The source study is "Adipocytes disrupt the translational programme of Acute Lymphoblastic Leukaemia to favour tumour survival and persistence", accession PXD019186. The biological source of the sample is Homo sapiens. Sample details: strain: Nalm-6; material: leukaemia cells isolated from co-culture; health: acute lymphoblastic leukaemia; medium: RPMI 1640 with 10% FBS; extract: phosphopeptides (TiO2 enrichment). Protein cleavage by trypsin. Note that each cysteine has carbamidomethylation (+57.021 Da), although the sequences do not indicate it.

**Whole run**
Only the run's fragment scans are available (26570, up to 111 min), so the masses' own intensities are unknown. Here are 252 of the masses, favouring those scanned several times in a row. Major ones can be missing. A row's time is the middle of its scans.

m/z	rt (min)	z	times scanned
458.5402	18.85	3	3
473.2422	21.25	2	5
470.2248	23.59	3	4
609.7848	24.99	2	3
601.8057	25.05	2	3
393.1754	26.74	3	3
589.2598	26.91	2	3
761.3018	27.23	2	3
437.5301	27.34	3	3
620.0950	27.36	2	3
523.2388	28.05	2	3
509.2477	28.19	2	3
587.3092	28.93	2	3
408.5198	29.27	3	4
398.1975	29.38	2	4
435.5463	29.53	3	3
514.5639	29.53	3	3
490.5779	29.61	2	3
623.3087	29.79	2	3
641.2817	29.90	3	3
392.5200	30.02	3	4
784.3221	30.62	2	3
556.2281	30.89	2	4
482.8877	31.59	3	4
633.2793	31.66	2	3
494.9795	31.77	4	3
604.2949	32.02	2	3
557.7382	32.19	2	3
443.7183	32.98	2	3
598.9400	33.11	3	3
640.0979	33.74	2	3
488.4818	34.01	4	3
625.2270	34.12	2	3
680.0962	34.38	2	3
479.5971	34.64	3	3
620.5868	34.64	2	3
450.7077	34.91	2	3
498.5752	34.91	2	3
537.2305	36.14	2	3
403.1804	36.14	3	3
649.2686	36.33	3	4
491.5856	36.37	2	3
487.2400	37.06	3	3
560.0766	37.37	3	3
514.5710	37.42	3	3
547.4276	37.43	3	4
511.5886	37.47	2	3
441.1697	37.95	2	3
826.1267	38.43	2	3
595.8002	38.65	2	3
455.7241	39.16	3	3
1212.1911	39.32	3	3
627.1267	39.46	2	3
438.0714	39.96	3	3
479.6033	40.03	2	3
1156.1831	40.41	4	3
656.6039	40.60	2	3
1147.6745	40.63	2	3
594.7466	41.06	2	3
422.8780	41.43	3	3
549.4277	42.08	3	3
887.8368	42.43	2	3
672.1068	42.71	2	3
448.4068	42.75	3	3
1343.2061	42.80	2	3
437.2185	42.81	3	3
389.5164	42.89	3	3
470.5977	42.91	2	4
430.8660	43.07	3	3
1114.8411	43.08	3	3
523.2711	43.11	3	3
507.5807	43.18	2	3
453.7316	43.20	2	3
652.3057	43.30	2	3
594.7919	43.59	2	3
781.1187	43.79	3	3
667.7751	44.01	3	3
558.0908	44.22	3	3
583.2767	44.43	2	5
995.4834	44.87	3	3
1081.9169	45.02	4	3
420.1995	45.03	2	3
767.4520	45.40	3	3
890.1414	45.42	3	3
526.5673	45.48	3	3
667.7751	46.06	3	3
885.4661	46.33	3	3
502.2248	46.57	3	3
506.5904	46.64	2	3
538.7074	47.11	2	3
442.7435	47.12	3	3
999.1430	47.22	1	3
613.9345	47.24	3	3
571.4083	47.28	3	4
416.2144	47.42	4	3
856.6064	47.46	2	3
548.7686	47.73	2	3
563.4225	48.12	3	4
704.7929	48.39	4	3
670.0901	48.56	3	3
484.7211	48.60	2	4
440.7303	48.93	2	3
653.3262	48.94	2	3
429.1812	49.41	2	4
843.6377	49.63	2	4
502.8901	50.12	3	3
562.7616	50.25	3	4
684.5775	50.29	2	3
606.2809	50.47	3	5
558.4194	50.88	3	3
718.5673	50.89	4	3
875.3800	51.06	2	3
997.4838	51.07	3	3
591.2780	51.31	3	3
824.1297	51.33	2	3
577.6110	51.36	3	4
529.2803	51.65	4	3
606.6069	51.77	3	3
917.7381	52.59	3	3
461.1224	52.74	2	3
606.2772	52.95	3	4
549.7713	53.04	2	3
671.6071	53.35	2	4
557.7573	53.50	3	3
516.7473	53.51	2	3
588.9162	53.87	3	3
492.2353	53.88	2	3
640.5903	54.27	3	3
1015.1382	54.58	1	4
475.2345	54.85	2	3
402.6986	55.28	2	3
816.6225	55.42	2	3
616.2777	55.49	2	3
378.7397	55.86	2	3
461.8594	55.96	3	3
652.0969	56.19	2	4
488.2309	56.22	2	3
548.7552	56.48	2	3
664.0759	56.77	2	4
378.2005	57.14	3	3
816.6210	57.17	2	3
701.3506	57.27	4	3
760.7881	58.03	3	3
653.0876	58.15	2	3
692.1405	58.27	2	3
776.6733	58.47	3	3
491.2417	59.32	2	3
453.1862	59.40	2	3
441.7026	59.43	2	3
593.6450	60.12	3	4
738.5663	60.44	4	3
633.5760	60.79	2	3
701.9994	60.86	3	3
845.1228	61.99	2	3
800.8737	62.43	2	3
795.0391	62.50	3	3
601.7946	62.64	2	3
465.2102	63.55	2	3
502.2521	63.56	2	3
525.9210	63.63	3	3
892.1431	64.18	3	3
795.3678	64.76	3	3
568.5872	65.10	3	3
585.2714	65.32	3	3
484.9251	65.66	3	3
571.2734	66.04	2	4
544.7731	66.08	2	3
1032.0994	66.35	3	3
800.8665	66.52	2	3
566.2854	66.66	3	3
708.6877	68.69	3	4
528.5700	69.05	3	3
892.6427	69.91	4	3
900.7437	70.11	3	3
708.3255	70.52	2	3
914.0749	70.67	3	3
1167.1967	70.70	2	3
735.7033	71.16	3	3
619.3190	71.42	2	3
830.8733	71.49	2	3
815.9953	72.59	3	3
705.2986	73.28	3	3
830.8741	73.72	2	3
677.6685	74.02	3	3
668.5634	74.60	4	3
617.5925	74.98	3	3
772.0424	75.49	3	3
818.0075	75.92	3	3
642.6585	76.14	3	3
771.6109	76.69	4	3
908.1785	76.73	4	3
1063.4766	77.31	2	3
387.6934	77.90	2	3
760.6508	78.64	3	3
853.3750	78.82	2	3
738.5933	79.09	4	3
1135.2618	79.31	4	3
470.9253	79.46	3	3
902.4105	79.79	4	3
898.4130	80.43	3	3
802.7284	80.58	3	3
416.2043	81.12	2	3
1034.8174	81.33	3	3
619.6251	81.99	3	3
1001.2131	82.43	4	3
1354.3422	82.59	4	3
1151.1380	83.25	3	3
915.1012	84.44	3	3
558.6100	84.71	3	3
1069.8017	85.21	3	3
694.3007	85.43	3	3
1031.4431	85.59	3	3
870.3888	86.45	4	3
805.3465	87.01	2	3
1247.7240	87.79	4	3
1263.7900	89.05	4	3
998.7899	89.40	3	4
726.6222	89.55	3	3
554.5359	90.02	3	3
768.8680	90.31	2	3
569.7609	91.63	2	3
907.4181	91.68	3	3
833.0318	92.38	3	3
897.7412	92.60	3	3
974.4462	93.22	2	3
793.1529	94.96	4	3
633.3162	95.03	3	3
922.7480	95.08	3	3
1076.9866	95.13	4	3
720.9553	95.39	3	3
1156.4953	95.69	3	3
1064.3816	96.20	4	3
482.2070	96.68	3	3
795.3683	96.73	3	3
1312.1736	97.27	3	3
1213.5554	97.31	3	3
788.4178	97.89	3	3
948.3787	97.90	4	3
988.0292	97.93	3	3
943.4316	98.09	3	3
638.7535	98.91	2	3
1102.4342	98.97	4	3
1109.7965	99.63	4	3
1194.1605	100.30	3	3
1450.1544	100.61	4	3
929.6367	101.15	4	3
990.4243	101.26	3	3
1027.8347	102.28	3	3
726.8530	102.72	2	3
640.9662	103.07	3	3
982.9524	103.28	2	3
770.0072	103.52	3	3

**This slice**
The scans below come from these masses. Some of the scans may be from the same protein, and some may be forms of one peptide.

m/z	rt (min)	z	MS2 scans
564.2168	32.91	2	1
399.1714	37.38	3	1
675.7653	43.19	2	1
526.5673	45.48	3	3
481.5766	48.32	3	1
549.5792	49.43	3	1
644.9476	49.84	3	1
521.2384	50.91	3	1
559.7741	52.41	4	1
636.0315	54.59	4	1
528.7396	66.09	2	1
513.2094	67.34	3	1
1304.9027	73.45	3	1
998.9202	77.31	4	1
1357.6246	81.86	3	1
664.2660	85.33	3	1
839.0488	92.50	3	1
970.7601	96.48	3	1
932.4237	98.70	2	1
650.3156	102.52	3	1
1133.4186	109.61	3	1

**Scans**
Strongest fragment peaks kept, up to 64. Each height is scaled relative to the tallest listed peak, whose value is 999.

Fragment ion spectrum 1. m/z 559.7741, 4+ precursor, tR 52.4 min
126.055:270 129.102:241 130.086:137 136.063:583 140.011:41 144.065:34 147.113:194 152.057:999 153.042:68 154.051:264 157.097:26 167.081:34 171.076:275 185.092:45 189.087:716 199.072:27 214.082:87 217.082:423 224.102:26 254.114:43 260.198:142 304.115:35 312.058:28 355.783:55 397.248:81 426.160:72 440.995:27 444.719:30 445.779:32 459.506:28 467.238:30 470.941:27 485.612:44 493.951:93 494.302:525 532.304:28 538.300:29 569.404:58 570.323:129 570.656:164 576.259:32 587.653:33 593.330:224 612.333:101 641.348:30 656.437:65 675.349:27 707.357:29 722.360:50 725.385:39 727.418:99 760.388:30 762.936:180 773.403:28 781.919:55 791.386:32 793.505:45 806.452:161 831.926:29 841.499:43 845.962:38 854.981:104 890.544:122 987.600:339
Fragment matches: 129.102 is y1-H2O | 130.086 is y1-NH3 | 147.113 is y1 | 157.097 is internal PS-CO | 167.081 is internal PS-H2O | 185.092 is internal PS | 189.087 is a2 | 199.072 is b2-H2O | 217.082 is b2 | 260.198 is y2 | 304.115 is b3 | 312.058 is internal SGS[Phospho] | 397.248 is y7^2 | 445.779 is y8^2 | 494.302 is y9^2 | 569.404 is y5 | 570.323 is y17^3 | 570.656 is y17^3 isotope | 576.259 is b13-H3PO4^2 | 656.437 is y6 | 727.418 is y14^2 | 762.936 is y15^2 | 806.452 is y16^2 | 854.981 is y17^2 | 890.544 is y8 | 987.600 is y9
Sequence: SESGS[Phospho]PSAGGHSKPPHSPLVLK 95%
From: Myc proto-oncogene protein (MYC, P01106)

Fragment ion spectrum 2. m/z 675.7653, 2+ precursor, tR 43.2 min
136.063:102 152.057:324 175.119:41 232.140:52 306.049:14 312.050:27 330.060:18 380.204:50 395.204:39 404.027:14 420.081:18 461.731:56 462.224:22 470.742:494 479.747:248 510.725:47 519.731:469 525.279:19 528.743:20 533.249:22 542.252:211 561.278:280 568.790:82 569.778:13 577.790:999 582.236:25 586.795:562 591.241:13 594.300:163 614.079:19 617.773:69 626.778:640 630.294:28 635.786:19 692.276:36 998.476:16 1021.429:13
Fragment matches: 175.119 is y1 | 232.140 is y2 | 395.204 is y3 | 519.731 is y9-H3PO4^2 | 525.279 is b5 | 561.278 is y5-H3PO4 | 594.300 is b6-H3PO4 | 626.778 is parent-H3PO4^2 | 692.276 is b6
Sequence: VDGPRS[Phospho]PS[Phospho]YGR 99%
From: Serine/arginine-rich splicing factor 1 (SRSF1, Q07955)

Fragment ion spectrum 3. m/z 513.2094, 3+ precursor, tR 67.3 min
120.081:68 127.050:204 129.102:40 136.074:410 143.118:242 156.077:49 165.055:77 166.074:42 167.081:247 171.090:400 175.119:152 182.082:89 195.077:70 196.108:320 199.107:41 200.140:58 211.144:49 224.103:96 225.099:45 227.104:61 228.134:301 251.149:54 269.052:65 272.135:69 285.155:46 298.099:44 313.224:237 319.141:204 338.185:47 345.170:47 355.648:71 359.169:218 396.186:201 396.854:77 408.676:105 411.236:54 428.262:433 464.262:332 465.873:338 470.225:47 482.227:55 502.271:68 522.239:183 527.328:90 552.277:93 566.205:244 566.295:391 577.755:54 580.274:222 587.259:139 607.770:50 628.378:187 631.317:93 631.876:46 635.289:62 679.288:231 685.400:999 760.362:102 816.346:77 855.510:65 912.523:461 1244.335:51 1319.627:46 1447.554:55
Fragment matches: 136.074 is imm(Y) | 182.082 is y1 | 269.052 is b2 | 319.141 is y2 | 408.676 is y6^2 | 522.239 is y9^2 | 566.205 is y4 | 577.755 is y10-H2O^2 | 635.289 is y11^2 | 679.288 is y5 | 816.346 is y6
Sequence: TS[Phospho]PEGGIHLSCHY 90% or T[Phospho]SPEGGIHLSCHY 10%
Localization is not certain.
From: Zinc finger MYM-type protein 3 (ZMYM3, Q14202)

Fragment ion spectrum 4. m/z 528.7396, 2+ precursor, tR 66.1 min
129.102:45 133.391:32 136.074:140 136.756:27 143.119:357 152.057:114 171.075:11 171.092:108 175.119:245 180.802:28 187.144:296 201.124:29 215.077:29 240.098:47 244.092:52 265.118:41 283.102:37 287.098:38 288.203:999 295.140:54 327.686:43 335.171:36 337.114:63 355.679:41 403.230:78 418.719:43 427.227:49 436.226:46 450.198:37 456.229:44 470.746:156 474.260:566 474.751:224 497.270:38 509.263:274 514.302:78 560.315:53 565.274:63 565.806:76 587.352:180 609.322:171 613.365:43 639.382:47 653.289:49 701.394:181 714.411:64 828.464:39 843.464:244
Fragment matches: 171.075 is b2-H3PO4 | 175.119 is y1 | 288.203 is y2 | 403.230 is y3 | 587.352 is y5 | 701.394 is y6
Sequence: ST[Phospho]SNLADLR 55% or S[Phospho]TSNLADLR 30% or STS[Phospho]NLADLR 10%
Localization is not certain.
From: Isoform 6 of Spermatogenesis-associated protein 13 (SPATA13, Q96N96-6)

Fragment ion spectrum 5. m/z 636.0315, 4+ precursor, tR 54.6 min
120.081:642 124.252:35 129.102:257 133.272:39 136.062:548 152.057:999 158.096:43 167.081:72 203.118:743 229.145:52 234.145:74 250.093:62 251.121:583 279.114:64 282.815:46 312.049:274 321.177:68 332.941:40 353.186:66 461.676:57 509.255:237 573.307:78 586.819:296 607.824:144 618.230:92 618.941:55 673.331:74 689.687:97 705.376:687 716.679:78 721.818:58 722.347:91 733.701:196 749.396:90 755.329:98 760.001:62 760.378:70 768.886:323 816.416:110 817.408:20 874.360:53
Fragment matches: 120.081 is imm(F) | 129.102 is y1-H2O | 234.145 is y2 | 251.121 is a2 | 279.114 is b2 | 321.177 is y3 | 353.186 is y7^2 | 509.255 is y5 | 573.307 is y11^2 | 607.824 is y12-H3PO4^2 | 705.376 is y7 | 749.396 is y15-H3PO4^2 | 816.416 is y8-NH3
Sequence: FMEQSRS[Phospho]PSVS[Phospho]PSKQPVSTSSK 60% or FMEQS[Phospho]RSPSVS[Phospho]PSKQPVSTSSK 15% or FMEQSRSPS[Phospho]VS[Phospho]PSKQPVSTSSK 5% or FMEQSRS[Phospho]PSVSPS[Phospho]KQPVSTSSK 5%
Localization is not certain.
From: Syndetin (VPS50, Q96JG6)

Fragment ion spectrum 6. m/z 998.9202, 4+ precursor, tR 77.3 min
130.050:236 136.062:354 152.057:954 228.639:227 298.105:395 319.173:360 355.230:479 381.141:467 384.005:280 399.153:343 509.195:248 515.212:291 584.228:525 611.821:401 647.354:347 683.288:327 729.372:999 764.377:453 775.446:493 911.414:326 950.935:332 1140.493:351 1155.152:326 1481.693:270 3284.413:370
Fragment matches: 298.105 is b3-H2O | 319.173 is y3 | 399.153 is b4-H2O | 584.228 is b6-H2O | 647.354 is y6 | 683.288 is b7-H2O | 729.372 is y13^2 | 775.446 is y7 | 911.414 is y16-H3PO4^2
Sequence: EGETQGVAFEHESPADFQNS[Phospho]QS[Phospho]PVQDQDKSQLSGR 35% or EGETQGVAFEHES[Phospho]PADFQNSQS[Phospho]PVQDQDKSQLSGR 15% or EGETQGVAFEHES[Phospho]PADFQNS[Phospho]QSPVQDQDKSQLSGR 5%
Localization is not certain.
From: RNA-binding protein 6 (RBM6, P78332), if the peptide is right

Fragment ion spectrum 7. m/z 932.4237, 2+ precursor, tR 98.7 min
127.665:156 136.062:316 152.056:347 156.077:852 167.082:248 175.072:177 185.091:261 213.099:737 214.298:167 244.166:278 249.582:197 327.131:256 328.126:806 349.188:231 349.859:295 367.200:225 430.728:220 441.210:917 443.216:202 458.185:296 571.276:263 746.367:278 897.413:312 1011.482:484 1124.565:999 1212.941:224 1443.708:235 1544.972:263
Fragment matches: none
Sequence: no peptide assigned

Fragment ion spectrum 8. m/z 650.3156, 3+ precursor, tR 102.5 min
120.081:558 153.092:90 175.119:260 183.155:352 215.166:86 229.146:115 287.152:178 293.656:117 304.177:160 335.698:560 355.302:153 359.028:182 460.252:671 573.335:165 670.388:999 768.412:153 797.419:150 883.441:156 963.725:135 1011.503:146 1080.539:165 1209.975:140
Fragment matches: 120.081 is imm(F) | 175.119 is y1 | 287.152 is b2-NH3 | 304.177 is b2 | 335.698 is y6^2 | 460.252 is y4 | 573.335 is y5 | 670.388 is y6 | 883.441 is b7 | 1011.503 is b8
Sequence: FRPFTFSQST[Phospho]PIGLDR 55% or FRPFTFSQS[Phospho]TPIGLDR 35%
Localization is not certain.
From: Isoform 6 of Spermatogenesis-associated protein 13 (SPATA13, Q96N96-6) (or a close relative)

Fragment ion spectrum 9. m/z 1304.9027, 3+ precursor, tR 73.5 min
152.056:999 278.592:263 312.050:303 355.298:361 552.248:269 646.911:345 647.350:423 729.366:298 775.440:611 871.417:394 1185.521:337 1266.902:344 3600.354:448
Fragment matches: 647.350 is y6 | 729.366 is y13^2 | 775.440 is y7 | 871.417 is y16-H3PO4^2 | 1185.521 is b11
Sequence: EGETQGVAFEHESPADFQNSQS[Phospho]PVQDQDKSQLSGR 25% or EGETQGVAFEHES[Phospho]PADFQNSQSPVQDQDKSQLSGR 20% or EGETQGVAFEHESPADFQNS[Phospho]QSPVQDQDKSQLSGR 10%
Localization is not certain.
From: RNA-binding protein 6 (RBM6, P78332), if the peptide is right

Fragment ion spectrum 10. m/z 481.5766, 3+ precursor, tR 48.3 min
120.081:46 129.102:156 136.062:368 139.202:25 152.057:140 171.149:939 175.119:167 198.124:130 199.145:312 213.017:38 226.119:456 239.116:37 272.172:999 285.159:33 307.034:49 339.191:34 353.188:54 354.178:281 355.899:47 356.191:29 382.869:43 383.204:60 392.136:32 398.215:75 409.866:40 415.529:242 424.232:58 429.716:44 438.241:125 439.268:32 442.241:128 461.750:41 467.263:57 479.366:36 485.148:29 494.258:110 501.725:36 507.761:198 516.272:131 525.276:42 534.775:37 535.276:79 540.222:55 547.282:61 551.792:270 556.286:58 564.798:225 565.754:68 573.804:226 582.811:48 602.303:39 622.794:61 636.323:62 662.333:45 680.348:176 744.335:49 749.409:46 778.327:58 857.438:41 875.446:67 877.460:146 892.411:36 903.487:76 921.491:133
Fragment matches: 171.149 is a2 | 175.119 is y1 | 198.124 is internal PQ-CO | 199.145 is b2 | 226.119 is internal PQ | 239.116 is internal TH | 272.172 is y2 | 354.178 is internal PQQ | 415.529 is y10^3 | 442.241 is y4-H3PO4 | 467.263 is internal PQQI | 501.725 is y8-NH3^2 | 525.276 is y9-H3PO4^2 | 540.222 is y4 | 565.754 is y9-NH3^2 | 573.804 is y10-H3PO4^2 | 622.794 is y10^2 | 680.348 is y6-H3PO4 | 778.327 is y6 | 921.491 is y8-H3PO4
Sequence: VVPQQITHTS[Phospho]PR 90% or VVPQQITHT[Phospho]SPR 5%
Localization is not certain.
From: Histone deacetylase complex subunit SAP130 (SAP130, Q9H0E3)

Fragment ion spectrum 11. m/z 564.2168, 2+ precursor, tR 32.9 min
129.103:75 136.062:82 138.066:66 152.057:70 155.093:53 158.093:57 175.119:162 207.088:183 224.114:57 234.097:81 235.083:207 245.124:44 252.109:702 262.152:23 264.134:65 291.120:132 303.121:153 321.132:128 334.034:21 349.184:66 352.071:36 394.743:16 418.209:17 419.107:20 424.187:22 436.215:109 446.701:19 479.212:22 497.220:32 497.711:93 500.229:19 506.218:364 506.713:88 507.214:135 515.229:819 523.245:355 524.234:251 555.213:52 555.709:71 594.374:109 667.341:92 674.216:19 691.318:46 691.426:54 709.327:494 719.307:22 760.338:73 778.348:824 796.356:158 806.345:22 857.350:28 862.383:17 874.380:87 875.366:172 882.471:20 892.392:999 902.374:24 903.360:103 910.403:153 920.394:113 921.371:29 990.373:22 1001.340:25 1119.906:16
Fragment matches: 158.093 is y1-NH3 | 175.119 is y1 | 224.114 is a2 | 234.097 is b2-H2O | 235.083 is b2-NH3 | 245.124 is y2-NH3 | 252.109 is b2 | 262.152 is y2 | 321.132 is b3-H3PO4 | 349.184 is y3 | 418.209 is y4-H2O | 419.107 is b3 | 436.215 is y4 | 446.701 is y8-H3PO4^2 | 506.218 is y5-NH3 | 507.214 is b4-H3PO4 | 515.229 is parent-H3PO4^2 | 523.245 is y5 | 555.213 is parent-H2O^2 | 555.709 is parent-NH3^2 | 674.216 is b5-H2O | 691.318 is y6-H2O | 709.327 is y6 | 778.348 is y7-H3PO4 | 892.392 is y8-H3PO4 | 990.373 is y8
Sequence: HNS[Phospho]WSSSSR 99%
From: Enhancer of mRNA-decapping protein 3 (EDC3, Q96F86)

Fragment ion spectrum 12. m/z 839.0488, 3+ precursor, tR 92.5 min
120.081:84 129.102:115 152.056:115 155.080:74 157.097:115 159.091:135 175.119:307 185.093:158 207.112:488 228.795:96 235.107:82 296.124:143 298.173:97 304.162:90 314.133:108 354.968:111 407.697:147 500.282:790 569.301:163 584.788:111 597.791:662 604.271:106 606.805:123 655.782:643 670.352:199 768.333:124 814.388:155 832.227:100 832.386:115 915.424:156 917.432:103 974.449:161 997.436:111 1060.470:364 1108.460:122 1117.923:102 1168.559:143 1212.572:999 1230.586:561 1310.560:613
Fragment matches: 120.081 is imm(F) | 129.102 is internal GV-CO | 157.097 is internal GV | 175.119 is y1 | 185.093 is internal SP | 207.112 is a2 | 235.107 is b2 | 296.124 is internal PSE-H2O | 304.162 is y2 | 314.133 is internal PSE | 500.282 is y4 | 569.301 is y5-H3PO4 | 655.782 is y11^2 | 670.352 is y6-H3PO4 | 768.333 is y6 | 997.436 is y8 | 1108.460 is y9-H2O | 1310.560 is y11
Sequence: SFNSDSPSIIGVPSETQTS[Phospho]PVER with an M+1 precursor 85%
From: Uncharacterized protein KIAA1958 (KIAA1958, Q8N8K9)

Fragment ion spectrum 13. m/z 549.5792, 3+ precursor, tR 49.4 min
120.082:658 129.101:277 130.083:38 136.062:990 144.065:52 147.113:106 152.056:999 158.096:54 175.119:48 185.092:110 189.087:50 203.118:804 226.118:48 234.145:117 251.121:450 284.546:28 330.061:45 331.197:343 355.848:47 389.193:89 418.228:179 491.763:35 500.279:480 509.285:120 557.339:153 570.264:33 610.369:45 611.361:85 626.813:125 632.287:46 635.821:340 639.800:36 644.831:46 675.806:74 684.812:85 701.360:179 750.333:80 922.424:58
Fragment matches: 120.082 is imm(F) | 129.101 is y1-H2O | 147.113 is y1 | 234.145 is y2 | 251.121 is a2 | 331.197 is y3 | 418.228 is y4 | 635.821 is y12-H3PO4^2 | 675.806 is y12-H2O^2 | 684.812 is y12^2 | 750.333 is y13^2
Sequence: FMEQSRS[Phospho]PSVSPSK 60% or FMEQSRSPS[Phospho]VSPSK 20% or FMEQS[Phospho]RSPSVSPSK 10%
Localization is not certain.
From: Syndetin (VPS50, Q96JG6)

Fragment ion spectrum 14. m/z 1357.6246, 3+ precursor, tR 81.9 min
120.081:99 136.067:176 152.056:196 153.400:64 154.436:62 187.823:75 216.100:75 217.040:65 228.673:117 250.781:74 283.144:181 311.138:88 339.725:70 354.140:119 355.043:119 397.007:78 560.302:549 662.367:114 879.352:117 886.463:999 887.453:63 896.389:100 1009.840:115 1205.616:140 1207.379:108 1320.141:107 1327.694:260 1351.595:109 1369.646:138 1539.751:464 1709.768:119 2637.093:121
Fragment matches: 120.081 is imm(F) | 216.100 is internal SQ | 283.144 is a2 | 311.138 is b2 | 560.302 is y5 | 879.352 is b7-NH3 | 886.463 is y8 | 896.389 is b7 | 1327.694 is y12 | 1709.768 is y15
Sequence: FYSQQNQPNLDTQSGPESLLNSQS[Phospho]PESKPQTPSQTK 45% or FYSQQNQPNLDTQSGPESLLNS[Phospho]QSPESKPQTPSQTK 10%
Localization is not certain.
From: Zinc finger MYM-type protein 3 (ZMYM3, Q14202), if the peptide is right

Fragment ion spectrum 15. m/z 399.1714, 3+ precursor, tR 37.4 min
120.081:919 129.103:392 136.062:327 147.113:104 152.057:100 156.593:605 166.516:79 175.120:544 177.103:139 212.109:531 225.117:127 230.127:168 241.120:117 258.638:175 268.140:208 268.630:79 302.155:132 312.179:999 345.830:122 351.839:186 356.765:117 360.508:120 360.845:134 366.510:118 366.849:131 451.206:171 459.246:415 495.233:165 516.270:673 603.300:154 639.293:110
Fragment matches: 120.081 is imm(F) | 156.593 is y2^2 | 175.120 is y1 | 230.127 is y3^2 | 258.638 is y4^2 | 268.140 is b2 | 302.155 is y5^2 | 312.179 is y2 | 366.510 is parent-H3PO4^3 | 459.246 is y3 | 495.233 is b5-H3PO4 | 516.270 is y4 | 603.300 is y5 | 639.293 is b7-H3PO4
Sequence: [Gln->pyro-Glu]-QRTS[Phospho]GSGFHR 55% or [Gln->pyro-Glu]-QRT[Phospho]SGSGFHR 45%
Localization is not certain.
From: Pre-mRNA-splicing regulator WTAP (WTAP, Q15007)

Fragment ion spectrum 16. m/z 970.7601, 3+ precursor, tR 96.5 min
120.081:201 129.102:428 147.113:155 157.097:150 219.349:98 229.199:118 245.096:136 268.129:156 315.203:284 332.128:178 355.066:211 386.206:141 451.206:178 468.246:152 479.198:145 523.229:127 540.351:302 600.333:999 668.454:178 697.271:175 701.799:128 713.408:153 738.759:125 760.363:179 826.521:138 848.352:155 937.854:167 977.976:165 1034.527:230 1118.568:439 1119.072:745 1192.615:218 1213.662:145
Fragment matches: 120.081 is imm(F) | 129.102 is y1-H2O | 147.113 is y1 | 157.097 is a2 | 268.129 is b3-CH4SO | 315.203 is y3 | 332.128 is b3 | 468.246 is internal PALGE | 479.198 is b4 | 540.351 is y5 | 668.454 is y6 | 760.363 is b7 | 826.521 is y8
Sequence: SPM[Oxidation]FPALGEAS[Phospho]S[Phospho]DDDLFQSAKPKPAK 60% or SPM[Oxidation]FPALGEASS[Phospho]DDDLFQS[Phospho]AKPKPAK 15% or SPM[Oxidation]FPALGEAS[Phospho]SDDDLFQS[Phospho]AKPKPAK 15%
Localization is not certain.
From: WASH complex subunit 2A (WASHC2A, Q641Q2) (or a close relative)

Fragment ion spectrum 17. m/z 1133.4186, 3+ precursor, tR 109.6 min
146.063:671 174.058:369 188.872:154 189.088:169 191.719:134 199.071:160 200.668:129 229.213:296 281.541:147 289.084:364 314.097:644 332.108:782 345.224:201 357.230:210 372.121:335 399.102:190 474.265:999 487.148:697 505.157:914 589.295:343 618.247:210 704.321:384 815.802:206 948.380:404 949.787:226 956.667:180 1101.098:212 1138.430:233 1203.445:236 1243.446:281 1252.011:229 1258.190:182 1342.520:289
Fragment matches: 314.097 is internal DTD-H2O | 332.108 is internal DTD | 345.224 is y3 | 474.265 is y4 | 589.295 is y5 | 704.321 is y6 | 948.380 is y8
Sequence: MDTDLY[Phospho]DEFGNYIGPELDS[Phospho]DEDDDELGR 15% or MDT[Phospho]DLYDEFGNYIGPELDS[Phospho]DEDDDELGR 15% or MDTDLYDEFGNY[Phospho]IGPELDS[Phospho]DEDDDELGR 15% or MDTDLY[Phospho]DEFGNY[Phospho]IGPELDSDEDDDELGR 5%
Localization is not certain.
From: 116 kDa U5 small nuclear ribonucleoprotein component (EFTUD2, Q15029), if the peptide is right

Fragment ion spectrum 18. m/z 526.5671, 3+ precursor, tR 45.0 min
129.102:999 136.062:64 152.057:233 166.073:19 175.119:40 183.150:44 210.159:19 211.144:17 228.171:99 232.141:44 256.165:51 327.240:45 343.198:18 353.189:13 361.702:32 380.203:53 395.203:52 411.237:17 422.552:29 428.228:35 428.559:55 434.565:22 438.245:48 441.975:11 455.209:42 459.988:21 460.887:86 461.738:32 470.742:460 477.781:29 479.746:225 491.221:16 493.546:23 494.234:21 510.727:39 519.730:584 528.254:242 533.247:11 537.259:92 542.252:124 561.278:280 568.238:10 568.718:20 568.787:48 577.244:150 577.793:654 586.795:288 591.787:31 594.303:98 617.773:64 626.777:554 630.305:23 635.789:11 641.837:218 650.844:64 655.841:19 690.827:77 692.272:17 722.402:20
Compared with scan 2, this peptide measures about 227.16 Da heavier. The peaks in common include scan 2's y1, y2 and y3.
Fragment matches: 175.119 is y1 | 210.159 is b2-H2O | 211.144 is b2-NH3 | 228.171 is b2 | 232.141 is y2 | 327.240 is b3 | 343.198 is internal KVD | 395.203 is y3 | 411.237 is b8-H3PO4^2 | 491.221 is y8-H3PO4^2 | 493.546 is y12^3 | 519.730 is y9-H3PO4^2 | 561.278 is y5-H3PO4 | 568.718 is y9^2 | 577.244 is y10-H3PO4^2 | 626.777 is y11-H3PO4^2 | 690.827 is y12-H3PO4^2
Sequence: VKVDGPRS[Phospho]PS[Phospho]YGR 99%
From: Serine/arginine-rich splicing factor 1 (SRSF1, Q07955)

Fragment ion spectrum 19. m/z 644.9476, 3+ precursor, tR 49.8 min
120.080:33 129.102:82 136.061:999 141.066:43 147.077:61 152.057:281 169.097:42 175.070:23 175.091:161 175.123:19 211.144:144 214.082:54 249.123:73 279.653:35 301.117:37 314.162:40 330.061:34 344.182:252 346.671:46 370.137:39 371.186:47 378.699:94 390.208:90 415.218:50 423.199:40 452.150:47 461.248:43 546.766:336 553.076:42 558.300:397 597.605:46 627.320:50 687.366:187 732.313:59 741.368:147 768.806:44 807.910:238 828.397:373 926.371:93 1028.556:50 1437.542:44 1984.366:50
Fragment matches: 147.077 is a2 | 175.070 is b2 | 214.082 is b3-H2O | 279.653 is y5^2 | 301.117 is b4-H2O | 314.162 is y6-H3PO4^2 | 371.186 is y7-H3PO4^2 | 390.208 is y3 | 461.248 is y4 | 558.300 is y5 | 627.320 is y6-H3PO4 | 732.313 is b9-H2O | 741.368 is y7-H3PO4 | 828.397 is y8-H3PO4 | 926.371 is y8
Sequence: SSGSSSSGLGTVSNS[Phospho]PASQR 90%
From: Histone lysine demethylase PHF8 (PHF8, Q9UPP1)

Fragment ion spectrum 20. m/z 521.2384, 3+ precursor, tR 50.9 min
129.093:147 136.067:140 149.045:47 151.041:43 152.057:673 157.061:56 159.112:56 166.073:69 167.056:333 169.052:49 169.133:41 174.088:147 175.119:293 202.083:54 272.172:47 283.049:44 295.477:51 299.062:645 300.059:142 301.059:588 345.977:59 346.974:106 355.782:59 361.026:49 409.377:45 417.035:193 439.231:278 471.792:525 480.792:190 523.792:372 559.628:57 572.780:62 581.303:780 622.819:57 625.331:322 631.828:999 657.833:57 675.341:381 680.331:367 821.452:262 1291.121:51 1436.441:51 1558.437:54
Fragment matches: 174.088 is a2 | 175.119 is y1 | 202.083 is b2 | 439.231 is y3 | 523.792 is y9-H3PO4^2 | 572.780 is y9^2 | 581.303 is y10-H3PO4^2 | 625.331 is y5 | 631.828 is y11-H3PO4^2 | 675.341 is y12-H3PO4^2 | 821.452 is y7
Sequence: NSTDS[Phospho]RPVSVTYR 99%
From: WD repeat-containing protein 20 (WDR20, Q8TBZ3)

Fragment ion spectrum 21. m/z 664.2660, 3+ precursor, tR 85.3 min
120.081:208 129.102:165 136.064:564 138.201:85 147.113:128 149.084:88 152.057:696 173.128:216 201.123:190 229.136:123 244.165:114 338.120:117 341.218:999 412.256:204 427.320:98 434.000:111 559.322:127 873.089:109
Fragment matches: 120.081 is imm(F) | 129.102 is y1-H2O | 147.113 is y1 | 244.165 is y2 | 338.120 is b2 | 341.218 is y3 | 412.256 is y4 | 559.322 is y5
Sequence: RT[Phospho]PS[Phospho]DDEEDNLFAPPK 90%
From: WASH complex subunit 2A (WASHC2A, Q641Q2) (or a close relative)

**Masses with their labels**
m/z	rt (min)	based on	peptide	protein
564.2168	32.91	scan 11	HNS[Phospho]WSSSSR	EDC3
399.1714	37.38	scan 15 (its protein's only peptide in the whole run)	[Gln->pyro-Glu]-QRTS[Phospho]GSGFHR (site uncertain)	WTAP (rests on one peptide)
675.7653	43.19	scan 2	VDGPRS[Phospho]PS[Phospho]YGR	SRSF1
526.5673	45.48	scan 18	VKVDGPRS[Phospho]PS[Phospho]YGR	SRSF1
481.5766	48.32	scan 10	VVPQQITHTS[Phospho]PR (site uncertain)	SAP130
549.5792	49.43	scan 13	FMEQSRS[Phospho]PSVSPSK (site uncertain)	VPS50
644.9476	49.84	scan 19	SSGSSSSGLGTVSNS[Phospho]PASQR	PHF8
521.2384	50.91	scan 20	NSTDS[Phospho]RPVSVTYR	WDR20
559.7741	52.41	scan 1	SESGS[Phospho]PSAGGHSKPPHSPLVLK	MYC
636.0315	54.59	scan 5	FMEQSRS[Phospho]PSVS[Phospho]PSKQPVSTSSK (site uncertain)	VPS50
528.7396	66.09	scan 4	ST[Phospho]SNLADLR (site uncertain)	SPATA13
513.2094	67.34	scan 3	TS[Phospho]PEGGIHLSCHY (site uncertain)	ZMYM3
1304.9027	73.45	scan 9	EGETQGVAFEHESPADFQNSQS[Phospho]PVQDQDKSQLSGR (only a guess)	RBM6, if the peptide is right
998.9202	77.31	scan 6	EGETQGVAFEHESPADFQNS[Phospho]QS[Phospho]PVQDQDKSQLSGR (only a guess)	RBM6, if the peptide is right
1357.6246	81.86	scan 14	FYSQQNQPNLDTQSGPESLLNSQS[Phospho]PESKPQTPSQTK (only a guess)	ZMYM3, if the peptide is right
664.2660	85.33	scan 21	RT[Phospho]PS[Phospho]DDEEDNLFAPPK	WASHC2A (or a close relative)
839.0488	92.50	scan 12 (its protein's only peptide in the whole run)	SFNSDSPSIIGVPSETQTS[Phospho]PVER with an M+1 precursor	KIAA1958 (rests on one peptide)
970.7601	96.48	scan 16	SPM[Oxidation]FPALGEAS[Phospho]S[Phospho]DDDLFQSAKPKPAK (site uncertain)	WASHC2A (or a close relative)
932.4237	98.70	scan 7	no label	-
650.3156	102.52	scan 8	FRPFTFSQST[Phospho]PIGLDR (site uncertain)	SPATA13 (or a close relative)
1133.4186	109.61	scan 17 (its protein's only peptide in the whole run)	MDTDLY[Phospho]DEFGNYIGPELDS[Phospho]DEDDDELGR (only a guess)	EFTUD2, if the peptide is right (rests on one peptide)

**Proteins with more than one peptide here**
- Scans 2 and 18: 2 peptides of Serine/arginine-rich splicing factor 1 (SRSF1, Q07955). These scans cover residues 192-204 of its 248 residues.
- Scans 4 and 8: 2 peptides of Isoform 6 of Spermatogenesis-associated protein 13 (SPATA13, Q96N96-6). These scans cover residues 270-278 and 695-710 of its 1277 residues. 1 of the peptides could also come from a close relative.
- Scans 5 and 13: 2 peptides of Syndetin (VPS50, Q96JG6). These scans cover residues 488-509 of its 964 residues.
- Scans 16 and 21: 2 peptides of WASH complex subunit 2A (WASHC2A, Q641Q2). These scans cover residues 330-345 and 1169-1194 of its 1341 residues. Each could also come from a close relative.